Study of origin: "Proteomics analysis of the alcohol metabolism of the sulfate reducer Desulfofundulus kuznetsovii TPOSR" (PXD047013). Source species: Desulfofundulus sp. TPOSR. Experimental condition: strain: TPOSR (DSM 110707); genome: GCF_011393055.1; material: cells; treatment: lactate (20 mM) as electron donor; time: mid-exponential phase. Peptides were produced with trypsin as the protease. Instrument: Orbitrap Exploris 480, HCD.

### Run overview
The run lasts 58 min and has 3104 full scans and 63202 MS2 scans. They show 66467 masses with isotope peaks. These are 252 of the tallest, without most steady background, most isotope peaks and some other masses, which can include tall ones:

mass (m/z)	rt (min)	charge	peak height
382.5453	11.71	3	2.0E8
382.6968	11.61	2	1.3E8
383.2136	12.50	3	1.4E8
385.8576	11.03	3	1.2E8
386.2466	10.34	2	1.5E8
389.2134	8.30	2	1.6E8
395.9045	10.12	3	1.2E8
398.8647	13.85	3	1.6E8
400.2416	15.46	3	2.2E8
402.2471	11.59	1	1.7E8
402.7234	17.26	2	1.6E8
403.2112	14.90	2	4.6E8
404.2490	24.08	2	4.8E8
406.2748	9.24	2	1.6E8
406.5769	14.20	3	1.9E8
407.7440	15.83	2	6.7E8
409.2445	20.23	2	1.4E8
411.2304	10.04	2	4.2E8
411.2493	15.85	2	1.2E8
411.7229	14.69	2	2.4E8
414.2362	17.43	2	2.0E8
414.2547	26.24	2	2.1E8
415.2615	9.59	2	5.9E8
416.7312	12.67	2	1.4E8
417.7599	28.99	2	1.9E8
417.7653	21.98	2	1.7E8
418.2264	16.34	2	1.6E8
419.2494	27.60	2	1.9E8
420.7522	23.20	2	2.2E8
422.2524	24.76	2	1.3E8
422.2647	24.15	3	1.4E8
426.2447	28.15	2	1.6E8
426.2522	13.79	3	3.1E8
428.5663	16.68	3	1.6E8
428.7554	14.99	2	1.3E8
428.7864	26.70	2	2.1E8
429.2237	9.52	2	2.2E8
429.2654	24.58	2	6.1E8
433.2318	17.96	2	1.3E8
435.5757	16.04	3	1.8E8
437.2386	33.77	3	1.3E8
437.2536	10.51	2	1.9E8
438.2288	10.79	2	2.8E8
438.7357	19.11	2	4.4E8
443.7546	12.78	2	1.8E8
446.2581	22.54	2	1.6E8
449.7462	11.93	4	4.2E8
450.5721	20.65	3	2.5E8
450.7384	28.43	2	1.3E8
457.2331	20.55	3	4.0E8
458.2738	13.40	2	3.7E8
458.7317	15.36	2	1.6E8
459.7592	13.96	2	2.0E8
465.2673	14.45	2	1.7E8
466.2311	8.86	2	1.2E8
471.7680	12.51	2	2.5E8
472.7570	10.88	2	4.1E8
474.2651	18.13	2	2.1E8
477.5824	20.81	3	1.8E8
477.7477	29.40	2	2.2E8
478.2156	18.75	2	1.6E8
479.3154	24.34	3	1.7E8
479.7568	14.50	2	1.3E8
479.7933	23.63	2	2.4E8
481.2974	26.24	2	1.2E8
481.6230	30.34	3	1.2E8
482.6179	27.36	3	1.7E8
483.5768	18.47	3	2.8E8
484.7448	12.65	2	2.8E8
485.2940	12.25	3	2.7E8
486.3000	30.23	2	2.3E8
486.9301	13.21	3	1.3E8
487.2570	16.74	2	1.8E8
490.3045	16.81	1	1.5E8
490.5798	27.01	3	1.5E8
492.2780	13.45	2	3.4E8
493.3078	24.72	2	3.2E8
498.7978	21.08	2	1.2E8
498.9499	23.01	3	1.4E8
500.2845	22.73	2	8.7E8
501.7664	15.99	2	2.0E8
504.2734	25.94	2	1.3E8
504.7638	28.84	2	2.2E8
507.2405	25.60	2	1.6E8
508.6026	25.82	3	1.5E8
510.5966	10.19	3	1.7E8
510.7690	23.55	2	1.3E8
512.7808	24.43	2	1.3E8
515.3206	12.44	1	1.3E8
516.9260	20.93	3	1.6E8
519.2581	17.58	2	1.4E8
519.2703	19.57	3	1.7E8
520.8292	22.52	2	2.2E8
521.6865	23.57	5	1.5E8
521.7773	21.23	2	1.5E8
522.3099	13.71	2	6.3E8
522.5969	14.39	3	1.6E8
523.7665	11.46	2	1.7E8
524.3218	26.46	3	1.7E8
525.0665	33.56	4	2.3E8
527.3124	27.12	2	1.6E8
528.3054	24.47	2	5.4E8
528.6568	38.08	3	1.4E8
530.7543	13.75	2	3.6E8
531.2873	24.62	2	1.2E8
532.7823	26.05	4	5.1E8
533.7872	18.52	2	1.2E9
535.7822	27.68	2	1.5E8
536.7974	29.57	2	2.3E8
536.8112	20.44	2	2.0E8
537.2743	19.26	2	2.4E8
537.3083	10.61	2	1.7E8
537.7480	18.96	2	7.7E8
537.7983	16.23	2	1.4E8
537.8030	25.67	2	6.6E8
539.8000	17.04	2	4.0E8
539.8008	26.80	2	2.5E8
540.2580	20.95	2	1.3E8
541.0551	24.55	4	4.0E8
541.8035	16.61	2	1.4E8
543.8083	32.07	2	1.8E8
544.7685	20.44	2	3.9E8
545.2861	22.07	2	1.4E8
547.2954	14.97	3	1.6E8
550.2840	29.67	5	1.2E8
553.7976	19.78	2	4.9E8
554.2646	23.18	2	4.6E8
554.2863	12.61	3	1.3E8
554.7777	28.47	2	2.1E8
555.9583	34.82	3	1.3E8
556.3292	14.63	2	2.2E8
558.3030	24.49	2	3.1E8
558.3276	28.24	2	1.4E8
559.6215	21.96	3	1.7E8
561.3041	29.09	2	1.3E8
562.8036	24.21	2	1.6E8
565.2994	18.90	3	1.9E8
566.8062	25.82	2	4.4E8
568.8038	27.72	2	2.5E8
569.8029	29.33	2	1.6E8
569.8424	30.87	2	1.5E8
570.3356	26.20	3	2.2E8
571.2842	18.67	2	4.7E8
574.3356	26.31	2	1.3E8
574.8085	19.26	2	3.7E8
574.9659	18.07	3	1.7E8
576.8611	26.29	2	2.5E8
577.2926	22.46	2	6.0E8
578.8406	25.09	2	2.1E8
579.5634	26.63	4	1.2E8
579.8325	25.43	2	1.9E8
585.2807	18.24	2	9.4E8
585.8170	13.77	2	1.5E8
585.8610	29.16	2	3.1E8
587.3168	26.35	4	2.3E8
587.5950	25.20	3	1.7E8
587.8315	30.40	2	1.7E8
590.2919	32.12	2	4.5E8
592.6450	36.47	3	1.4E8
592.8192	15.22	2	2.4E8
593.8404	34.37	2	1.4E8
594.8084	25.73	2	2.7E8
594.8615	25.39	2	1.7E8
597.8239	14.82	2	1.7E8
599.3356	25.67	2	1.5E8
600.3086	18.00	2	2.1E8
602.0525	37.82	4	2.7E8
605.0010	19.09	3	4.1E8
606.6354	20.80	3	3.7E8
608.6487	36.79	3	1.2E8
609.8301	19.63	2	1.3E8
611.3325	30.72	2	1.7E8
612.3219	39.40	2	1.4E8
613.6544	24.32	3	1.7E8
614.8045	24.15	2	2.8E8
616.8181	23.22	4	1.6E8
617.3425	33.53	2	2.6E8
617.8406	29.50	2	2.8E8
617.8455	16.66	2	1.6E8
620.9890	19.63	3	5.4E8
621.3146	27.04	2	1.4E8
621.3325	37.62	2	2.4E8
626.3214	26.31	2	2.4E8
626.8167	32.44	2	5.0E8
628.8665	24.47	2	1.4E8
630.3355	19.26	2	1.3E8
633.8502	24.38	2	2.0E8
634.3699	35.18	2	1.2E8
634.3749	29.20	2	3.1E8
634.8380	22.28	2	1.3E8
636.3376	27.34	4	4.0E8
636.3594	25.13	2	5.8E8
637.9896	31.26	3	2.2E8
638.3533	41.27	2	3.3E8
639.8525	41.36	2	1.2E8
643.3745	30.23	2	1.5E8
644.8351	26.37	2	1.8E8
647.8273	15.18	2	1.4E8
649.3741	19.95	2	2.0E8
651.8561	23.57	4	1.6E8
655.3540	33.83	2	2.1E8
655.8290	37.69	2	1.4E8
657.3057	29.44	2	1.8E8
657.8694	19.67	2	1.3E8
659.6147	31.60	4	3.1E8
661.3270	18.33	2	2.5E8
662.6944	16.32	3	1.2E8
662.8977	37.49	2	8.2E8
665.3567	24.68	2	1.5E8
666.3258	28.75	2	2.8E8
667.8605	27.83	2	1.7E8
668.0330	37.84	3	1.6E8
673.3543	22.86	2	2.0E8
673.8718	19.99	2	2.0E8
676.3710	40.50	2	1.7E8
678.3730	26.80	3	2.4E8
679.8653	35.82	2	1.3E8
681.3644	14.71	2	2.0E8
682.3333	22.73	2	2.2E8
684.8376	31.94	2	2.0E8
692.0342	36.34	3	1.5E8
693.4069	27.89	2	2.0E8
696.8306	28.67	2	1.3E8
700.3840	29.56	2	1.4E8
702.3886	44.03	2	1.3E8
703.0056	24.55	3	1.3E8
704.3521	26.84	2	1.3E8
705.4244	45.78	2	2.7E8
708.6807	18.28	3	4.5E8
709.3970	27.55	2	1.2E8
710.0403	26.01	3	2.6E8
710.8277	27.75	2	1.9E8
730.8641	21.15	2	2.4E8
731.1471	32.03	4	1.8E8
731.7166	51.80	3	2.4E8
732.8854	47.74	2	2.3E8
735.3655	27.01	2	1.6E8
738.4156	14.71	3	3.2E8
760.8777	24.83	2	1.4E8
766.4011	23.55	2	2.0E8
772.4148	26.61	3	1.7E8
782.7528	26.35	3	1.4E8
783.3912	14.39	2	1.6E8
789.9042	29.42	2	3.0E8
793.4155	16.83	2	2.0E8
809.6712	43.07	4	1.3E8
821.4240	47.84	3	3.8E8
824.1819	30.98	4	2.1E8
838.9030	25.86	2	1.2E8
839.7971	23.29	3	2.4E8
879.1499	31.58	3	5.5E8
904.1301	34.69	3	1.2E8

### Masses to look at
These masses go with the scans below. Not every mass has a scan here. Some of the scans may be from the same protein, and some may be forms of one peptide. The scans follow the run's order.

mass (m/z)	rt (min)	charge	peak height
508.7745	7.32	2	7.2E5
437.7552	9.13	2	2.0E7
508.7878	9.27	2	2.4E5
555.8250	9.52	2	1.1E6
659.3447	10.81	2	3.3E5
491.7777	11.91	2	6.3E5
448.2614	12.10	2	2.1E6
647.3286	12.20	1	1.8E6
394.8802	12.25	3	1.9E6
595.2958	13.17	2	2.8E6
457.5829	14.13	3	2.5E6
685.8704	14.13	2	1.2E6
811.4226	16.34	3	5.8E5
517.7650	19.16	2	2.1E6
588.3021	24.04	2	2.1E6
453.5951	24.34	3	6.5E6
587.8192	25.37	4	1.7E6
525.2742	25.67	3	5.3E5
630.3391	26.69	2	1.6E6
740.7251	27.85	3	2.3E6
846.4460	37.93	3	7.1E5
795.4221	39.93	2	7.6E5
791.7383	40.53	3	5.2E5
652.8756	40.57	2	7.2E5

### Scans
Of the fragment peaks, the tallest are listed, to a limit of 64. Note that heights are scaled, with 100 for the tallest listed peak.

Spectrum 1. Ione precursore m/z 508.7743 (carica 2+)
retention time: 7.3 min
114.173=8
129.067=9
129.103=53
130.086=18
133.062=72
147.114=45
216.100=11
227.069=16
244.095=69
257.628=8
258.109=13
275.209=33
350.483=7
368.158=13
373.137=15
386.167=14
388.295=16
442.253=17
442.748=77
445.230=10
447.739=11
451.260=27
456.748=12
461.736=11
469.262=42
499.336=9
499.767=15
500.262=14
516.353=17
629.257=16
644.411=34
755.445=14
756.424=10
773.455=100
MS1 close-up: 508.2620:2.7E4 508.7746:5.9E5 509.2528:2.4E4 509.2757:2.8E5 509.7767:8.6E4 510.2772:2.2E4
Peptide call: DQEQQLKK (high)
Protein: ATP-dependent Clp protease ATP-binding subunit ClpC (SAMN02745219_02750, A0A1M6JZ95, Desulfofundulus thermosubterraneus)
Marked peaks: 129.103 y1-H2O | 130.086 y1-NH3 | 147.114 y1 | 216.100 a2 | 227.069 b2-NH3 | 244.095 b2 | 258.109 int(QE) | 275.209 y2 | 368.158 int(QEQ-H2O) | 373.137 b3 | 386.167 int(QEQ) | 388.295 y3 | 442.253 y7-H2O^2 | 442.748 y7-NH3^2 | 451.260 y7^2 | 499.767 prec-H2O^2 | 500.262 prec-NH3^2 | 516.353 y4 | 629.257 b5 | 644.411 y5 | 755.445 y6-H2O | 756.424 y6-NH3 | 773.455 y6

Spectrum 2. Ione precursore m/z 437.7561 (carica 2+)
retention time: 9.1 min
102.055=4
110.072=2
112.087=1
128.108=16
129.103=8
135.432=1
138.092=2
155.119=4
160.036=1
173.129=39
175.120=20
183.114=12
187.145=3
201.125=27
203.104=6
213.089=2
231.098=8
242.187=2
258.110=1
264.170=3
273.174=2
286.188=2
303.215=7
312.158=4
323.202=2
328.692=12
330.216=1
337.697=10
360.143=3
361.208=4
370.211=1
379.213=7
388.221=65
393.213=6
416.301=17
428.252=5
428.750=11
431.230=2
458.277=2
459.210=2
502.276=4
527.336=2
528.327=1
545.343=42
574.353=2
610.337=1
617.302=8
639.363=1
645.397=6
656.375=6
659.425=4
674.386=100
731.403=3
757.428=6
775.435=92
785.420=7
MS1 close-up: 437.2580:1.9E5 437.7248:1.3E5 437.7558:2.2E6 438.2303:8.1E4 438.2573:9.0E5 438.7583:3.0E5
Peptide call: VTEELKR (high)
Protein: ATP-dependent Clp protease ATP-binding subunit ClpC (SAMN02745219_02750, A0A1M6JZ95, Desulfofundulus thermosubterraneus)
Marked peaks: 102.055 immonium E | 112.087 immonium R-NH3 | 173.129 a2 | 175.120 y1 | 183.114 b2-H2O | 201.125 b2 | 203.104 int(TE-CO) | 213.089 int(TE-H2O) | 231.098 int(TE) | 242.187 int(LK) | 264.170 y4-H2O^2 | 273.174 y4^2 | 286.188 y2-NH3 | 303.215 y2 | 312.158 b3-H2O | 328.692 y5-H2O^2 | 337.697 y5^2 | 360.143 int(TEE) | 379.213 y6-H2O^2 | 388.221 y6^2 | 416.301 y3 | 428.750 prec-H2O^2 | 459.210 b4 | 527.336 y4-H2O | 545.343 y4 | 656.375 y5-H2O | 674.386 y5 | 757.428 y6-H2O | 775.435 y6

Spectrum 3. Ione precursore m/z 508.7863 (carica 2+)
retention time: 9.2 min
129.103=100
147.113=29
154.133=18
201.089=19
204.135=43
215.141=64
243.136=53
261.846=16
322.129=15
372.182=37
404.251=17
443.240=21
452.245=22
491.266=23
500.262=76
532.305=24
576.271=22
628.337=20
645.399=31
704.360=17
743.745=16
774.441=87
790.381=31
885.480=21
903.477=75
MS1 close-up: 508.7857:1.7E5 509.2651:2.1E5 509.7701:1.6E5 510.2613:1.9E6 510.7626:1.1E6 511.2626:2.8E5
Peptide call: IEEIQKEK (high)
Protein: ATP-dependent Clp protease ATP-binding subunit ClpC (SAMN02745219_02750, A0A1M6JZ95, Desulfofundulus thermosubterraneus)
Marked peaks: 129.103 y1-H2O | 147.113 y1 | 215.141 a2 | 243.136 b2 | 372.182 b3 | 404.251 y3 | 443.240 y7-H2O^2 | 452.245 y7^2 | 500.262 prec-NH3^2 | 532.305 y4 | 645.399 y5 | 774.441 y6 | 885.480 y7-H2O | 903.477 y7

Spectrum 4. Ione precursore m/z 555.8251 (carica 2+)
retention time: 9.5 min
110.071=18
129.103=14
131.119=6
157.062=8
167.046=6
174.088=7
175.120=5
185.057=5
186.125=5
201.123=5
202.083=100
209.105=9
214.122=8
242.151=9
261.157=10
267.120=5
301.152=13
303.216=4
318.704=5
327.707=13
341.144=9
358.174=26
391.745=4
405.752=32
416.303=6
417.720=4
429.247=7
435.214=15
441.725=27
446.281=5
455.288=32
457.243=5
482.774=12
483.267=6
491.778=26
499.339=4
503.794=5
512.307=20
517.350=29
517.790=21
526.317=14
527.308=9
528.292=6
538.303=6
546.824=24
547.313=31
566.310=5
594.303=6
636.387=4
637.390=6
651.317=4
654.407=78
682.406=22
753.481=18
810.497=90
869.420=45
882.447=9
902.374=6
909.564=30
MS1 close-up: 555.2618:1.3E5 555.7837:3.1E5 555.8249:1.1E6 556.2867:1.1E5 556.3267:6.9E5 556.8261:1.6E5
Peptide call: SNVGVHTLRK (high)
Protein: ATP-dependent Clp protease ATP-binding subunit ClpC (SAMN02745219_02750, A0A1M6JZ95, Desulfofundulus thermosubterraneus)
Marked peaks: 110.071 immonium H | 129.103 y1-H2O | 174.088 a2 | 185.057 b2-NH3 | 186.125 int(NV-CO) | 202.083 b2 | 214.122 int(NV) | 301.152 b3 | 303.216 y2 | 318.704 y5-H2O^2 | 327.707 y5^2 | 341.144 b4-NH3 | 358.174 b4 | 405.752 y7^2 | 416.303 y3 | 429.247 a5 | 446.281 y8-H2O^2 | 455.288 y8^2 | 457.243 b5 | 482.774 b9^2 | 499.339 y4-H2O | 503.794 y9-NH3^2 | 512.307 y9^2 | 517.350 y4 | 546.824 prec-H2O^2 | 547.313 prec-NH3^2 | 566.310 a6 | 594.303 b6 | 637.390 y5-NH3 | 654.407 y5 | 753.481 y6 | 810.497 y7 | 909.564 y8

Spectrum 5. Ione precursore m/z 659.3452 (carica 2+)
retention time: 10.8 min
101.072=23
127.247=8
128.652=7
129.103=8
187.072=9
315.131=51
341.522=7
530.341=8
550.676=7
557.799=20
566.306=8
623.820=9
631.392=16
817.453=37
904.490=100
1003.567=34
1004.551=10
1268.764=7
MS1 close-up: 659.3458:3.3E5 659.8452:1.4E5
Peptide call: ADQVSGETLNRK (high)
Protein: Aldehyde:ferredoxin oxidoreductase (SAMN02745219_01404, A0A1M6F8R4, Desulfofundulus thermosubterraneus)
Marked peaks: 101.072 immonium Q | 129.103 y1-H2O | 187.072 b2 | 315.131 b3 | 530.341 y4 | 557.799 y10-NH3^2 | 566.306 y10^2 | 623.820 y11^2 | 631.392 y5 | 817.453 y7 | 904.490 y8 | 1003.567 y9

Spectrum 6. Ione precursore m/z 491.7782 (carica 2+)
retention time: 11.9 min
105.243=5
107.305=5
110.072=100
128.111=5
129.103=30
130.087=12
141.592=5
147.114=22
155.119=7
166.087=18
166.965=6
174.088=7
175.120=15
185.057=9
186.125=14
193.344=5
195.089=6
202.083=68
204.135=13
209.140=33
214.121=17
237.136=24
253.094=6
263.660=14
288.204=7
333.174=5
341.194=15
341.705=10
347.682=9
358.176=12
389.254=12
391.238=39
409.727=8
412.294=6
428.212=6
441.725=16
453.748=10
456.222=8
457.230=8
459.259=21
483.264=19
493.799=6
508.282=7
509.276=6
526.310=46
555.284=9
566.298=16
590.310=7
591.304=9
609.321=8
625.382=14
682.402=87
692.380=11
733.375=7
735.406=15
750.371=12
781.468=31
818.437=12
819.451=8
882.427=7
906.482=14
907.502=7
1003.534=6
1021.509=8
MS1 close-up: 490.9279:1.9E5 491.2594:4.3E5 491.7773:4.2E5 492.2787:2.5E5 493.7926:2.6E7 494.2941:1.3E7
Relative to scan 4, the neutral mass is about 128.09 Da lighter. The peaks in common include that scan's b2 and b4. Moved by the same mass, divided by the ion's charge: that scan's y2 to 175.120 (y1 here), y3 to 288.204 (y2 here), y4 to 389.254 (y3 here), y5 to 526.310 (y4 here), y5^2 to 263.660 (y4^2 here).
Peptide call: SNVGVHTLR (high)
Protein: ATP-dependent Clp protease ATP-binding subunit ClpC (SAMN02745219_02750, A0A1M6JZ95, Desulfofundulus thermosubterraneus)
Marked peaks: 110.072 immonium H | 174.088 a2 | 175.120 y1 | 185.057 b2-NH3 | 186.125 int(NV-CO) | 202.083 b2 | 209.140 int(VH-CO) | 214.121 int(NV) | 237.136 int(VH) | 263.660 y4^2 | 288.204 y2 | 341.705 y6^2 | 358.176 b4 | 389.254 y3 | 391.238 y7^2 | 483.264 prec-NH3^2 | 526.310 y4 | 625.382 y5 | 682.402 y6 | 781.468 y7

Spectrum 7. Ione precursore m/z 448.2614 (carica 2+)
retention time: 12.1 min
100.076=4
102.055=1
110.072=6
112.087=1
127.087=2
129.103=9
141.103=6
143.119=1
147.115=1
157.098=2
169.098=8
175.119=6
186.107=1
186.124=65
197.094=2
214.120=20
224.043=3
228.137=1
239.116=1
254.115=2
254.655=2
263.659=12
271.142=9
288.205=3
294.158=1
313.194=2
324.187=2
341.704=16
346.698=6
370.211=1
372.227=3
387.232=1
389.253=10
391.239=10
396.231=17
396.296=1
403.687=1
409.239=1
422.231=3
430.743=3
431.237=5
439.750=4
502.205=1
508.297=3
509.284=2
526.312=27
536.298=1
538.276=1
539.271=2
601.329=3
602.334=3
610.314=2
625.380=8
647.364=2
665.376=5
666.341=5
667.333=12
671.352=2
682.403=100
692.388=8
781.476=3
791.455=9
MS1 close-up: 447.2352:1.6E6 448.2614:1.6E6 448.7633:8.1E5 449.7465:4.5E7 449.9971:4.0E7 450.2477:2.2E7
Against scan 6, this peptide measures about 87.03 Da lighter. The peaks in common include that scan's y3, y4, y4^2, y5, y6, y6^2, y7 and y7^2. Shifted by that mass: scan 6's b4 to 271.142 (b3 here).
Peptide call: NVGVHTLR (high)
Protein: ATP-dependent Clp protease ATP-binding subunit ClpC (SAMN02745219_02750, A0A1M6JZ95, Desulfofundulus thermosubterraneus)
Marked peaks: 110.072 immonium H | 112.087 immonium R-NH3 | 129.103 int(VG-CO) | 157.098 int(VG) | 175.119 y1 | 186.124 a2 | 197.094 b2-NH3 | 214.120 b2 | 239.116 int(HT) | 254.115 b3-NH3 | 254.655 y4-H2O^2 | 263.659 y4^2 | 271.142 b3 | 288.205 y2 | 294.158 int(GVH) | 313.194 y5^2 | 341.704 y6^2 | 370.211 b4 | 372.227 y3-NH3 | 389.253 y3 | 391.239 y7^2 | 439.750 prec-NH3^2 | 508.297 y4-H2O | 509.284 y4-NH3 | 526.312 y4 | 625.380 y5 | 665.376 y6-NH3 | 682.403 y6 | 781.476 y7

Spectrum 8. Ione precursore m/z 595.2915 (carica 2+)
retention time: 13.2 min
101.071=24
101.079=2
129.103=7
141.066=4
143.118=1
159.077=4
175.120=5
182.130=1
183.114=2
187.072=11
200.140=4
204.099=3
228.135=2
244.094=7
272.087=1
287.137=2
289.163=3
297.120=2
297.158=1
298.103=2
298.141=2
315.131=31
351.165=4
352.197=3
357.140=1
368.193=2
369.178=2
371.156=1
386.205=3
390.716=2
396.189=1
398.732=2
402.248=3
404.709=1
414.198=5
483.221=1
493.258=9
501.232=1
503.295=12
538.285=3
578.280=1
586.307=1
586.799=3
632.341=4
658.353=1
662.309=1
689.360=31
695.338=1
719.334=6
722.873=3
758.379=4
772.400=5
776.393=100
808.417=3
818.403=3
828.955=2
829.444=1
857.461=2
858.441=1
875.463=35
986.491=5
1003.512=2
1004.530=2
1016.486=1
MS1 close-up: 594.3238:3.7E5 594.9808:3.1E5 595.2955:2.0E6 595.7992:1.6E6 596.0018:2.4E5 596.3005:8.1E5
Compared with scan 5, the neutral mass is about 128.11 Da lighter. Shared peaks include that scan's b2 and b3. Shifted by that mass: scan 5's y5 to 503.295 (y4 here), y7 to 689.360 (y6 here), y8 to 776.393 (y7 here), y9 to 875.463 (y8 here).
Peptide call: ADQVSGETLNR (fairly high)
Protein: Aldehyde:ferredoxin oxidoreductase (SAMN02745219_01404, A0A1M6F8R4, Desulfofundulus thermosubterraneus)
Marked peaks: 101.071 immonium Q | 159.077 a2 | 175.120 y1 | 187.072 b2 | 200.140 int(QV-CO) | 228.135 int(QV) | 244.094 int(DQ) | 287.137 a3 | 289.163 y2 | 297.120 b3-H2O | 298.103 b3-NH3 | 315.131 b3 | 386.205 a4 | 396.189 b4-H2O | 402.248 y3 | 414.198 b4 | 483.221 b5-H2O | 493.258 y9-H2O^2 | 501.232 b5 | 503.295 y4 | 632.341 y5 | 689.360 y6 | 758.379 y7-H2O | 776.393 y7 | 858.441 y8-NH3 | 875.463 y8 | 986.491 y9-NH3 | 1003.512 y9

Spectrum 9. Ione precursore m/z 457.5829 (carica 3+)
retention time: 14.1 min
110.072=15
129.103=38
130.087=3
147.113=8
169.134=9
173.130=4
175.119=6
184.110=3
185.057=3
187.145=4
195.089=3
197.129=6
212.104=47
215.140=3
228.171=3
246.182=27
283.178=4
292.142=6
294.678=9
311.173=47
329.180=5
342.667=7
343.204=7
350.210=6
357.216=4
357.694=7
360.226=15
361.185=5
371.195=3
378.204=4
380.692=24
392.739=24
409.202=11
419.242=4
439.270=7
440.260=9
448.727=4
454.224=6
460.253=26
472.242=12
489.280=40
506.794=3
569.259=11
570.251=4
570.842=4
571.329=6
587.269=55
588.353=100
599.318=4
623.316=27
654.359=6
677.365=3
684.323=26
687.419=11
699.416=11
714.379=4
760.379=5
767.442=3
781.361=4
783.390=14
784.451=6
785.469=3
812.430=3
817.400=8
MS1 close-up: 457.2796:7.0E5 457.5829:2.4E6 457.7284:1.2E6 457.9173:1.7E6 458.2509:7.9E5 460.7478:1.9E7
Peptide call: DDKLDPVVGREK (high)
Protein: ATP-dependent Clp protease ATP-binding subunit ClpC (SAMN02745219_02750, A0A1M6JZ95, Desulfofundulus thermosubterraneus)
Marked peaks: 129.103 y1-H2O | 130.087 y1-NH3 | 147.113 y1 | 169.134 int(PV-CO) | 197.129 int(PV) | 294.678 y5^2 | 342.667 b6^2 | 357.216 int(DKL) | 392.739 y7^2 | 419.242 y11^3 | 472.242 b4 | 489.280 y4 | 506.794 y9^2 | 569.259 b5-H2O | 570.842 y10^2 | 587.269 b5 | 588.353 y5 | 684.323 b6 | 687.419 y6 | 767.442 y7-NH3 | 783.390 b7

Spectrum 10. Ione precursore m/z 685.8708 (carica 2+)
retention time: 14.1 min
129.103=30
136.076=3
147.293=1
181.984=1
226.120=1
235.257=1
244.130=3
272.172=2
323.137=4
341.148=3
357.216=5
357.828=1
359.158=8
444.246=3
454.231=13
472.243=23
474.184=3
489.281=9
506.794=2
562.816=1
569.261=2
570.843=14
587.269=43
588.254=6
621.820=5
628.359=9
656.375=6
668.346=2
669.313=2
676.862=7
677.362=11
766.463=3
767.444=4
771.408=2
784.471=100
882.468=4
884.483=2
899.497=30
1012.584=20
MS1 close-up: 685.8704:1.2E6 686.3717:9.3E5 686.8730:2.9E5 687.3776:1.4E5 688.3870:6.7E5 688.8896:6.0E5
The same neutral mass as scan 9, at another charge and at about the same time. Shared peaks include scan 9's b4, b5, y4, y9^2 and y10^2.
Peptide call: DDKLDPVVGREK (high)
Protein: ATP-dependent Clp protease ATP-binding subunit ClpC (SAMN02745219_02750, A0A1M6JZ95, Desulfofundulus thermosubterraneus)
Marked peaks: 129.103 y1-H2O | 244.130 int(DK) | 341.148 b3-H2O | 357.216 int(DKL) | 359.158 b3 | 444.246 a4 | 454.231 b4-H2O | 472.243 b4 | 489.281 y4 | 506.794 y9^2 | 569.261 b5-H2O | 570.843 y10^2 | 587.269 b5 | 628.359 y11^2 | 676.862 prec-H2O^2 | 677.362 prec-NH3^2 | 766.463 y7-H2O | 767.444 y7-NH3 | 784.471 y7 | 882.468 b8 | 899.497 y8 | 1012.584 y9

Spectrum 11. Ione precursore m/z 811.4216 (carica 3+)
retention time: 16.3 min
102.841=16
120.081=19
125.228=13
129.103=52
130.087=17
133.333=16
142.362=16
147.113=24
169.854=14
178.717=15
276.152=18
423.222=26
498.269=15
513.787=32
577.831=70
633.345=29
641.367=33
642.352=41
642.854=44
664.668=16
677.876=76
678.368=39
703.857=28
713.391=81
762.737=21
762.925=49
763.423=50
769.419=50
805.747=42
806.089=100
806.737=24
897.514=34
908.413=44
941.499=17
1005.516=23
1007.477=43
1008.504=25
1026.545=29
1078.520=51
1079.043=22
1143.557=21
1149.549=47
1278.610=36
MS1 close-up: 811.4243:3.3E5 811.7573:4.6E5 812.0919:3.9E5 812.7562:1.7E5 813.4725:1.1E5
Peptide call: RIEEIQKEKEAAVNNQEFEK (high)
Protein: ATP-dependent Clp protease ATP-binding subunit ClpC (SAMN02745219_02750, A0A1M6JZ95, Desulfofundulus thermosubterraneus)
Marked peaks: 120.081 immonium F | 129.103 y1-H2O | 130.087 y1-NH3 | 147.113 y1 | 276.152 y2 | 423.222 y3 | 513.787 b8^2 | 577.831 b9^2 | 633.345 b10-H2O^2 | 641.367 b5 | 642.352 b10^2 | 642.854 b10^2+i | 677.876 b11^2 | 703.857 y12^2 | 713.391 b12^2 | 762.925 b13^2 | 763.423 b13^2+i | 769.419 b6 | 805.747 prec-NH3^3 | 897.514 b7 | 908.413 y7 | 1005.516 b17^2 | 1007.477 y8 | 1008.504 y17-H2O^2 | 1026.545 b8 | 1078.520 y9 | 1079.043 b18^2 | 1143.557 b19^2 | 1149.549 y10 | 1278.610 y11

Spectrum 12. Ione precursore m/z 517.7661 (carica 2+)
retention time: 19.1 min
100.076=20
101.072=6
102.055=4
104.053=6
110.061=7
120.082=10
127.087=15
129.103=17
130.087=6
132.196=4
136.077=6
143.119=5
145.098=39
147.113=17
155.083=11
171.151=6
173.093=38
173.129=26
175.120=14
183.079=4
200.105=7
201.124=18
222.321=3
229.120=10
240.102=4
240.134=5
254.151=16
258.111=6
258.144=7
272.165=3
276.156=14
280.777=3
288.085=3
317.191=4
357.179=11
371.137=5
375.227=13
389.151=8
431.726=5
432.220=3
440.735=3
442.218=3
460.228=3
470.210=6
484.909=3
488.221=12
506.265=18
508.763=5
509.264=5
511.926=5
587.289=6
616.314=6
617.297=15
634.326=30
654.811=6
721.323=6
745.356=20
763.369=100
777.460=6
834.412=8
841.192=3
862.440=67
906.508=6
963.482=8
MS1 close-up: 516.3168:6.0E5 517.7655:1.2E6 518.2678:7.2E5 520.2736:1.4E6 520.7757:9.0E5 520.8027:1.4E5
Peptide call: ATVEQMVEK (high)
Protein: ATP-dependent Clp protease ATP-binding subunit ClpC (SAMN02745219_02750, A0A1M6JZ95, Desulfofundulus thermosubterraneus)
Marked peaks: 101.072 immonium Q | 102.055 immonium E | 104.053 immonium M | 129.103 y1-H2O | 130.087 y1-NH3 | 145.098 a2 | 147.113 y1 | 155.083 b2-H2O | 173.093 b2 | 173.129 int(TV-CO) | 201.124 int(TV) | 229.120 int(VE) | 254.151 b3-H2O | 258.111 int(EQ) | 258.144 y2-H2O | 272.165 b3 | 276.156 y2 | 357.179 int(VEQ) | 371.137 int(EQM-H2O) | 375.227 y3 | 389.151 int(EQM) | 431.726 y7^2 | 488.221 int(VEQM) | 506.265 y4 | 508.763 prec-H2O^2 | 509.264 prec-H2O^2+i | 616.314 y5-H2O | 617.297 y5-NH3 | 634.326 y5 | 745.356 y6-H2O | 763.369 y6 | 862.440 y7 | 963.482 y8

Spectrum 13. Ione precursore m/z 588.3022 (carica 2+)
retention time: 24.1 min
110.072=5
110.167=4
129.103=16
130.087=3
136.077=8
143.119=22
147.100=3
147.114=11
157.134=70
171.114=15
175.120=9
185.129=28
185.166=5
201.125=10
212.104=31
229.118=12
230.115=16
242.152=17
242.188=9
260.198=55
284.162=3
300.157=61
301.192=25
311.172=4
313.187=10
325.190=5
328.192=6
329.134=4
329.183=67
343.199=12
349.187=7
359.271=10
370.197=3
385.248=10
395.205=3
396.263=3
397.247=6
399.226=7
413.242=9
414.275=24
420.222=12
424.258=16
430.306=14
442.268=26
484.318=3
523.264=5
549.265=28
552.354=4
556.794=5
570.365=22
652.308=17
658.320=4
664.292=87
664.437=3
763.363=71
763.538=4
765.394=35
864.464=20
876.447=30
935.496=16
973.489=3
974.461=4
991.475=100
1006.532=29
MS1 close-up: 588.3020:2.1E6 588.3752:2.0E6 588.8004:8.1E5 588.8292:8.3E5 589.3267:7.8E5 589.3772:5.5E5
Peptide call: AIDLVDEASSR (high)
Protein: ATP-dependent Clp protease ATP-binding subunit ClpC (SAMN02745219_02750, A0A1M6JZ95, Desulfofundulus thermosubterraneus)
Marked peaks: 157.134 a2 | 175.120 y1 | 185.129 b2 | 201.125 int(ID-CO) | 229.118 int(ID) | 300.157 b3 | 349.187 y3 | 385.248 a4 | 413.242 b4 | 420.222 y4 | 549.265 y5 | 664.292 y6 | 763.363 y7 | 876.447 y8 | 991.475 y9

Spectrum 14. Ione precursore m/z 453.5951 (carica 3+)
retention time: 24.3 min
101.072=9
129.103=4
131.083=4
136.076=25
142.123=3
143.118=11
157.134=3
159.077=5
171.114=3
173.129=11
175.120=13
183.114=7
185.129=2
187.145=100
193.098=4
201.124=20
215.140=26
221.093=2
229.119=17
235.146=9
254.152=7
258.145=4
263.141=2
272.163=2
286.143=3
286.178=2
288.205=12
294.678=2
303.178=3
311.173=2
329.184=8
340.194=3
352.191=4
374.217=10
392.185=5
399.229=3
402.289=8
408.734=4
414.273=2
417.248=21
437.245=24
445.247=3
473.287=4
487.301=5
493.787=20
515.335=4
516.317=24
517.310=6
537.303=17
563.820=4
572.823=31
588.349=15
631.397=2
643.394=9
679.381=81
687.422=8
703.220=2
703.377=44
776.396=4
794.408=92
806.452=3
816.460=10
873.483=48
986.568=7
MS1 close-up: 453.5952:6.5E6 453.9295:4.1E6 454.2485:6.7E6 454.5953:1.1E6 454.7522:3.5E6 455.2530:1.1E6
Peptide call: ALTSLGADLN[+0.9840]KVR (high)
Protein: ATP-dependent Clp protease ATP-binding subunit ClpC (SAMN02745219_02750, A0A1M6JZ95, Desulfofundulus thermosubterraneus)
Marked peaks: 157.134 a2 | 175.120 y1 | 185.129 b2 | 286.178 b3 | 402.289 y3 | 408.734 y7^2 | 437.245 y8^2 | 493.787 y9^2 | 517.310 y4 | 537.303 y10^2 | 816.460 y7 | 873.483 y8 | 986.568 y9

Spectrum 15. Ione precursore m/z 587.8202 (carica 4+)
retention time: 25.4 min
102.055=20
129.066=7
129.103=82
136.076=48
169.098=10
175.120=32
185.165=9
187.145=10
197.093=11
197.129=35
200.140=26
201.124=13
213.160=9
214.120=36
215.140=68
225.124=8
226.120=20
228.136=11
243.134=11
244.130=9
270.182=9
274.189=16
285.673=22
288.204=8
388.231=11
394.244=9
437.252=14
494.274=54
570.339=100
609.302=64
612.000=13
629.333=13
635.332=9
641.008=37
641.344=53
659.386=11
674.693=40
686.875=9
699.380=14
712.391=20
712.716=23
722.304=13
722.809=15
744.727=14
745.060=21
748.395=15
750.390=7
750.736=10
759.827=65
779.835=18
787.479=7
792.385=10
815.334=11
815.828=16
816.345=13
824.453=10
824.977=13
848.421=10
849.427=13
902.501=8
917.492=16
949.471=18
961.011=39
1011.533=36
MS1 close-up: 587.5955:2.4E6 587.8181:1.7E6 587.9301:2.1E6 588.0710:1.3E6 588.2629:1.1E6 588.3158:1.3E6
Peptide call: VNLTSGEFKVEELDKNELRK (high)
Protein: Aldehyde:ferredoxin oxidoreductase (SAMN02745219_01404, A0A1M6F8R4, Desulfofundulus thermosubterraneus)
Marked peaks: 102.055 immonium E | 129.103 y1-H2O | 197.093 b2-NH3 | 200.140 y3-NH3^2 | 214.120 b2 | 394.244 y6^2 | 612.000 y15^3 | 641.008 y16^3 | 641.344 y16^3+i | 659.386 y5 | 674.693 y17^3 | 686.875 y11^2 | 712.391 y18^3 | 750.390 y19^3 | 787.479 y6 | 824.453 y13^2 | 848.421 b8 | 902.501 y7 | 917.492 y15^2 | 961.011 y16^2 | 1011.533 y17^2

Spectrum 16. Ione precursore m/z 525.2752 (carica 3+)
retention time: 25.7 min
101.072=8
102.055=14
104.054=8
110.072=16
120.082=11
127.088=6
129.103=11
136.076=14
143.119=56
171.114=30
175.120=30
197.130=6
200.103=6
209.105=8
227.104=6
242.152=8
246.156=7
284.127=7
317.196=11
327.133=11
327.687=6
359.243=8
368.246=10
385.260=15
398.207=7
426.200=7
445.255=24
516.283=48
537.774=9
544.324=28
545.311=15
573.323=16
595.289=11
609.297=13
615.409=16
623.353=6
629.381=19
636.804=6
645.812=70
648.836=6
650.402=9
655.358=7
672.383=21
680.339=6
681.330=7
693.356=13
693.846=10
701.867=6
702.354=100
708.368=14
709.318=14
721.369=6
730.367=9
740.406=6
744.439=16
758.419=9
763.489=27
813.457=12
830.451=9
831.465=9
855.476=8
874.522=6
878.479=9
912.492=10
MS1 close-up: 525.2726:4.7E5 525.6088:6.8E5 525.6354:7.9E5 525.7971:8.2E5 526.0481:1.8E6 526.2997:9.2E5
Peptide call: GLLTDRDTEGMPLR (high)
Protein: Aldehyde:ferredoxin oxidoreductase (SAMN02745219_01404, A0A1M6F8R4, Desulfofundulus thermosubterraneus)
Marked peaks: 102.055 immonium E | 104.054 immonium M | 143.119 a2 | 171.114 b2 | 175.120 y1 | 385.260 y3 | 537.774 y9^2 | 573.323 y5 | 595.289 b11^2 | 636.804 y11-H2O^2 | 645.812 y11^2 | 693.356 y12-H2O^2 | 693.846 y12-NH3^2
Probably mixed in: AHKVTLIPGDGVGPEIAQAAR [z=4] - 209.105 b2 | 246.156 y2 | 317.196 y3 | 445.255 y4 | 650.402 b6 | 758.419 y7 | 763.489 b7 | 855.476 y8 | 912.492 y9

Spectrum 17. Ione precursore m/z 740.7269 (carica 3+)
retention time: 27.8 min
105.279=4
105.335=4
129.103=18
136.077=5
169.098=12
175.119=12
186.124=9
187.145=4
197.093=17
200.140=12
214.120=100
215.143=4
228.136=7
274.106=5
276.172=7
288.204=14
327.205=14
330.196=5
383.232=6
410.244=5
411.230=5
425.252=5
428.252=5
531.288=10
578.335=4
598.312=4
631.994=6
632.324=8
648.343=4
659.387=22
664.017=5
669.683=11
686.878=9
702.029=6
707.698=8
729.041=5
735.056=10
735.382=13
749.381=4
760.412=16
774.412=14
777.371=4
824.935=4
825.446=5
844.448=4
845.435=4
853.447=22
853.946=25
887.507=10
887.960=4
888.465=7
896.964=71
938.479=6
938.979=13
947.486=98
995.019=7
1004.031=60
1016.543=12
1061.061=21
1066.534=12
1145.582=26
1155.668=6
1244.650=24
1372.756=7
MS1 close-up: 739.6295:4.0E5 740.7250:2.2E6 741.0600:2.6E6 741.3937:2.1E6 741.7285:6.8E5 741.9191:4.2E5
Compared with scan 15, this peptide measures about 128.09 Da lighter. Shared peaks include that scan's b2. Shifted by that mass, divided by the ion's charge: scan 15's y5 to 531.288 (y4 here), y6 to 659.387 (y5 here), y6^2 to 330.196 (y5^2 here), y7 to 774.412 (y6 here), y13^2 to 760.412 (y12^2 here).
Peptide call: VNLTSGEFKVEELDKNELR (high)
Protein: Aldehyde:ferredoxin oxidoreductase (SAMN02745219_01404, A0A1M6F8R4, Desulfofundulus thermosubterraneus)
Marked peaks: 175.119 y1 | 186.124 a2 | 197.093 b2-NH3 | 200.140 int(NL-CO) | 214.120 b2 | 228.136 int(NL) | 274.106 int(SGE) | 276.172 int(FK) | 288.204 y2 | 327.205 b3 | 330.196 y5^2 | 410.244 b4-H2O | 411.230 b4-NH3 | 428.252 b4 | 531.288 y4 | 631.994 y16^3 | 632.324 y16^3+i | 659.387 y5 | 686.878 y11^2 | 707.698 y18^3 | 735.056 prec-NH3^3 | 760.412 y12^2 | 774.412 y6 | 824.935 y13^2 | 844.448 y14-H2O^2 | 845.435 b15^2 | 853.447 y14^2 | 853.946 y14^2+i | 887.507 y7 | 887.960 y15-H2O^2 | 888.465 y15-H2O^2+i | 896.964 y15^2 | 938.479 y16-H2O^2 | 938.979 y16-NH3^2 | 947.486 y16^2 | 995.019 y17-H2O^2 | 1004.031 y17^2 | 1016.543 y8 | 1061.061 y18^2 | 1145.582 y9 | 1244.650 y10 | 1372.756 y11

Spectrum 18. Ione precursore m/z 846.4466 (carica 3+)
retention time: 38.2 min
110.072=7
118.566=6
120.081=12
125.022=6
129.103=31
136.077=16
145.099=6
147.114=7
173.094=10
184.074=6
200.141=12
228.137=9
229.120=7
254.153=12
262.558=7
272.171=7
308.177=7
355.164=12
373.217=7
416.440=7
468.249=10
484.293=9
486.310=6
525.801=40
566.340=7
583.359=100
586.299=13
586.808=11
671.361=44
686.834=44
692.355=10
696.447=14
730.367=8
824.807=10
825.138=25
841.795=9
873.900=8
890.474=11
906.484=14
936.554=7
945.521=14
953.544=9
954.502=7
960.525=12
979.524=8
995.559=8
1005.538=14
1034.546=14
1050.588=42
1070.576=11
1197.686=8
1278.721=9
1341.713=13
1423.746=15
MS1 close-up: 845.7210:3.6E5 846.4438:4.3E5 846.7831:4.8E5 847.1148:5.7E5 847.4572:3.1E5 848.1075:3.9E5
Peptide call: ATVEQMVEKVSGPMPQEIPLTPR (fairly high)
Protein: ATP-dependent Clp protease ATP-binding subunit ClpC (SAMN02745219_02750, A0A1M6JZ95, Desulfofundulus thermosubterraneus)
Marked peaks: 145.099 a2 | 173.094 b2 | 254.153 b3-H2O | 272.171 y2 | 355.164 int(PQE) | 373.217 y3 | 468.249 int(PQEI) | 486.310 y4 | 525.801 y9^2 | 566.340 y5-NH3 | 583.359 y5 | 696.447 y6 | 953.544 y8 | 1050.588 y9

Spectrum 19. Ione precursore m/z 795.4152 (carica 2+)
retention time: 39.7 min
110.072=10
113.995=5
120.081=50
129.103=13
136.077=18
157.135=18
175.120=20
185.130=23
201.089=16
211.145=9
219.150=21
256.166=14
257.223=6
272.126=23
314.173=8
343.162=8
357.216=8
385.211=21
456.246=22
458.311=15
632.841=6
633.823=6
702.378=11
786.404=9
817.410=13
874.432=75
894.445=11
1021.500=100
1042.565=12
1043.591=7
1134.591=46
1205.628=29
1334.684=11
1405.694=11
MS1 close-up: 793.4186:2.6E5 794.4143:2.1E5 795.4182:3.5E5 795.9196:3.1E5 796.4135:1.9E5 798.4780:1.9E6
Peptide call: ALAEALFGDEDALVR (high)
Protein: ATP-dependent Clp protease ATP-binding subunit ClpC (SAMN02745219_02750, A0A1M6JZ95, Desulfofundulus thermosubterraneus)
Marked peaks: 120.081 immonium F | 157.135 a2 | 175.120 y1 | 185.130 b2 | 201.089 int(AE) | 256.166 b3 | 272.126 int(AEA) | 314.173 int(LAE) | 357.216 a4 | 385.211 b4 | 456.246 b5 | 458.311 y4 | 702.378 y6 | 786.404 prec-H2O^2 | 817.410 y7 | 874.432 y8 | 1021.500 y9 | 1134.591 y10 | 1205.628 y11 | 1334.684 y12 | 1405.694 y13

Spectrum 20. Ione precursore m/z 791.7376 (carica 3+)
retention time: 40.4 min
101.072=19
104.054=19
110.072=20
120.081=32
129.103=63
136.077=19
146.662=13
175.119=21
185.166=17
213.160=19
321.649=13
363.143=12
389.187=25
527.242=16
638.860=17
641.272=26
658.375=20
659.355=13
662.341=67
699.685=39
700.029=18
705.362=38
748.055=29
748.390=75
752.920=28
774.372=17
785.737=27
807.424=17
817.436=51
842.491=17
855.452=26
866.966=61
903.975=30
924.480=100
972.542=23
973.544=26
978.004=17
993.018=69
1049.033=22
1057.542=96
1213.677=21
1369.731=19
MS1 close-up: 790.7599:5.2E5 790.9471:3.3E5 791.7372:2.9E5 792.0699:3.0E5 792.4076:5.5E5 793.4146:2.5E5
Peptide call: MKEHDVEVEFTEAAREILAR (fairly high)
Protein: ATP-dependent Clp protease ATP-binding subunit ClpC (SAMN02745219_02750, A0A1M6JZ95, Desulfofundulus thermosubterraneus)
Marked peaks: 104.054 immonium M | 110.072 immonium H | 120.081 immonium F | 175.119 y1 | 389.187 b3 | 638.860 y11^2 | 641.272 b5 | 662.341 y17^3 | 705.362 y18^3 | 748.055 y19^3 | 748.390 y19^3+i | 752.920 y13^2 | 785.737 prec-H2O^3 | 817.436 y14^2 | 866.966 y15^2 | 924.480 y16^2 | 993.018 y17^2 | 1049.033 y18-NH3^2 | 1057.542 y18^2

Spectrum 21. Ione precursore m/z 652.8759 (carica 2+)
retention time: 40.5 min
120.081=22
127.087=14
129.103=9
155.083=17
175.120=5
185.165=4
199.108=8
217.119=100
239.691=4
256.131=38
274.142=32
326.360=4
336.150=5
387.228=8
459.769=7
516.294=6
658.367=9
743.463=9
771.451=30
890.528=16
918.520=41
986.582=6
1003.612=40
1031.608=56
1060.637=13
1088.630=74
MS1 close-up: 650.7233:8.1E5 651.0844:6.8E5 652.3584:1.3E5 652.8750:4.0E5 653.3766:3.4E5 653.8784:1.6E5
Peptide call: RPIGSFIFLGPT (fairly high)
Protein: ATP-dependent Clp protease ATP-binding subunit ClpC (SAMN02745219_02750, A0A1M6JZ95, Desulfofundulus thermosubterraneus)
Marked peaks: 120.081 immonium F | 127.087 int(GP-CO) | 155.083 int(GP) | 199.108 y2-H2O | 217.119 y2 | 256.131 y3-H2O | 274.142 y3 | 387.228 y4 | 459.769 b8^2 | 658.367 b6 | 743.463 a7 | 771.451 b7 | 890.528 a8 | 918.520 b8 | 1003.612 a9 | 1031.608 b9 | 1060.637 a10 | 1088.630 b10

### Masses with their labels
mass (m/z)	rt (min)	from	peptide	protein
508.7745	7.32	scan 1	DQEQQLKK	ATP-dependent Clp protease ATP-binding subunit ClpC (A0A1M6JZ95)
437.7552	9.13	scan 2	VTEELKR	ATP-dependent Clp protease ATP-binding subunit ClpC (A0A1M6JZ95)
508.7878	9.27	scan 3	IEEIQKEK	ATP-dependent Clp protease ATP-binding subunit ClpC (A0A1M6JZ95)
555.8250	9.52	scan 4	SNVGVHTLRK	ATP-dependent Clp protease ATP-binding subunit ClpC (A0A1M6JZ95)
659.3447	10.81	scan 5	ADQVSGETLNRK	Aldehyde:ferredoxin oxidoreductase (A0A1M6F8R4)
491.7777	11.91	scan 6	SNVGVHTLR	ATP-dependent Clp protease ATP-binding subunit ClpC (A0A1M6JZ95)
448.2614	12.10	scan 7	NVGVHTLR	ATP-dependent Clp protease ATP-binding subunit ClpC (A0A1M6JZ95)
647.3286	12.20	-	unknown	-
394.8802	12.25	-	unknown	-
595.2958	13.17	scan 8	ADQVSGETLNR	Aldehyde:ferredoxin oxidoreductase (A0A1M6F8R4)
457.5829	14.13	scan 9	DDKLDPVVGREK	ATP-dependent Clp protease ATP-binding subunit ClpC (A0A1M6JZ95)
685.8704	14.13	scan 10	DDKLDPVVGREK	ATP-dependent Clp protease ATP-binding subunit ClpC (A0A1M6JZ95)
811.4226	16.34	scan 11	RIEEIQKEKEAAVNNQEFEK	ATP-dependent Clp protease ATP-binding subunit ClpC (A0A1M6JZ95)
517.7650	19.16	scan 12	ATVEQMVEK	ATP-dependent Clp protease ATP-binding subunit ClpC (A0A1M6JZ95)
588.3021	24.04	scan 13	AIDLVDEASSR	ATP-dependent Clp protease ATP-binding subunit ClpC (A0A1M6JZ95)
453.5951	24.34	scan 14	ALTSLGADLN[+0.9840]KVR	ATP-dependent Clp protease ATP-binding subunit ClpC (A0A1M6JZ95)
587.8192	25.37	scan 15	VNLTSGEFKVEELDKNELRK	Aldehyde:ferredoxin oxidoreductase (A0A1M6F8R4)
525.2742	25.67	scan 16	GLLTDRDTEGMPLR	Aldehyde:ferredoxin oxidoreductase (A0A1M6F8R4)
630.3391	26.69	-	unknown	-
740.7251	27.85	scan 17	VNLTSGEFKVEELDKNELR	Aldehyde:ferredoxin oxidoreductase (A0A1M6F8R4)
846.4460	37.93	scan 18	ATVEQMVEKVSGPMPQEIPLTPR	ATP-dependent Clp protease ATP-binding subunit ClpC (A0A1M6JZ95)
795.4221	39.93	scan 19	ALAEALFGDEDALVR	ATP-dependent Clp protease ATP-binding subunit ClpC (A0A1M6JZ95)
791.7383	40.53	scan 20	MKEHDVEVEFTEAAREILAR	ATP-dependent Clp protease ATP-binding subunit ClpC (A0A1M6JZ95)
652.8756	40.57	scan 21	RPIGSFIFLGPT	ATP-dependent Clp protease ATP-binding subunit ClpC (A0A1M6JZ95)

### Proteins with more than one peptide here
- Scans 1, 2, 3, 4, 6, 7, 9, 10, 11, 12, 13, 14, 18, 19, 20 and 21: 15 peptides of ATP-dependent Clp protease ATP-binding subunit ClpC (SAMN02745219_02750, A0A1M6JZ95, Desulfofundulus thermosubterraneus). These scans cover residues 62-84, 124-136, 181-192, 396-406, 424-443, 449-456, 541-552, 562-576, 663-672, 695-701 and 740-759 of its 828 residues.
- Scans 5, 8, 15, 16 and 17: 5 peptides of Aldehyde:ferredoxin oxidoreductase (SAMN02745219_01404, A0A1M6F8R4, Desulfofundulus thermosubterraneus). These scans cover residues 12-31, 268-279 and 364-377 of its 627 residues.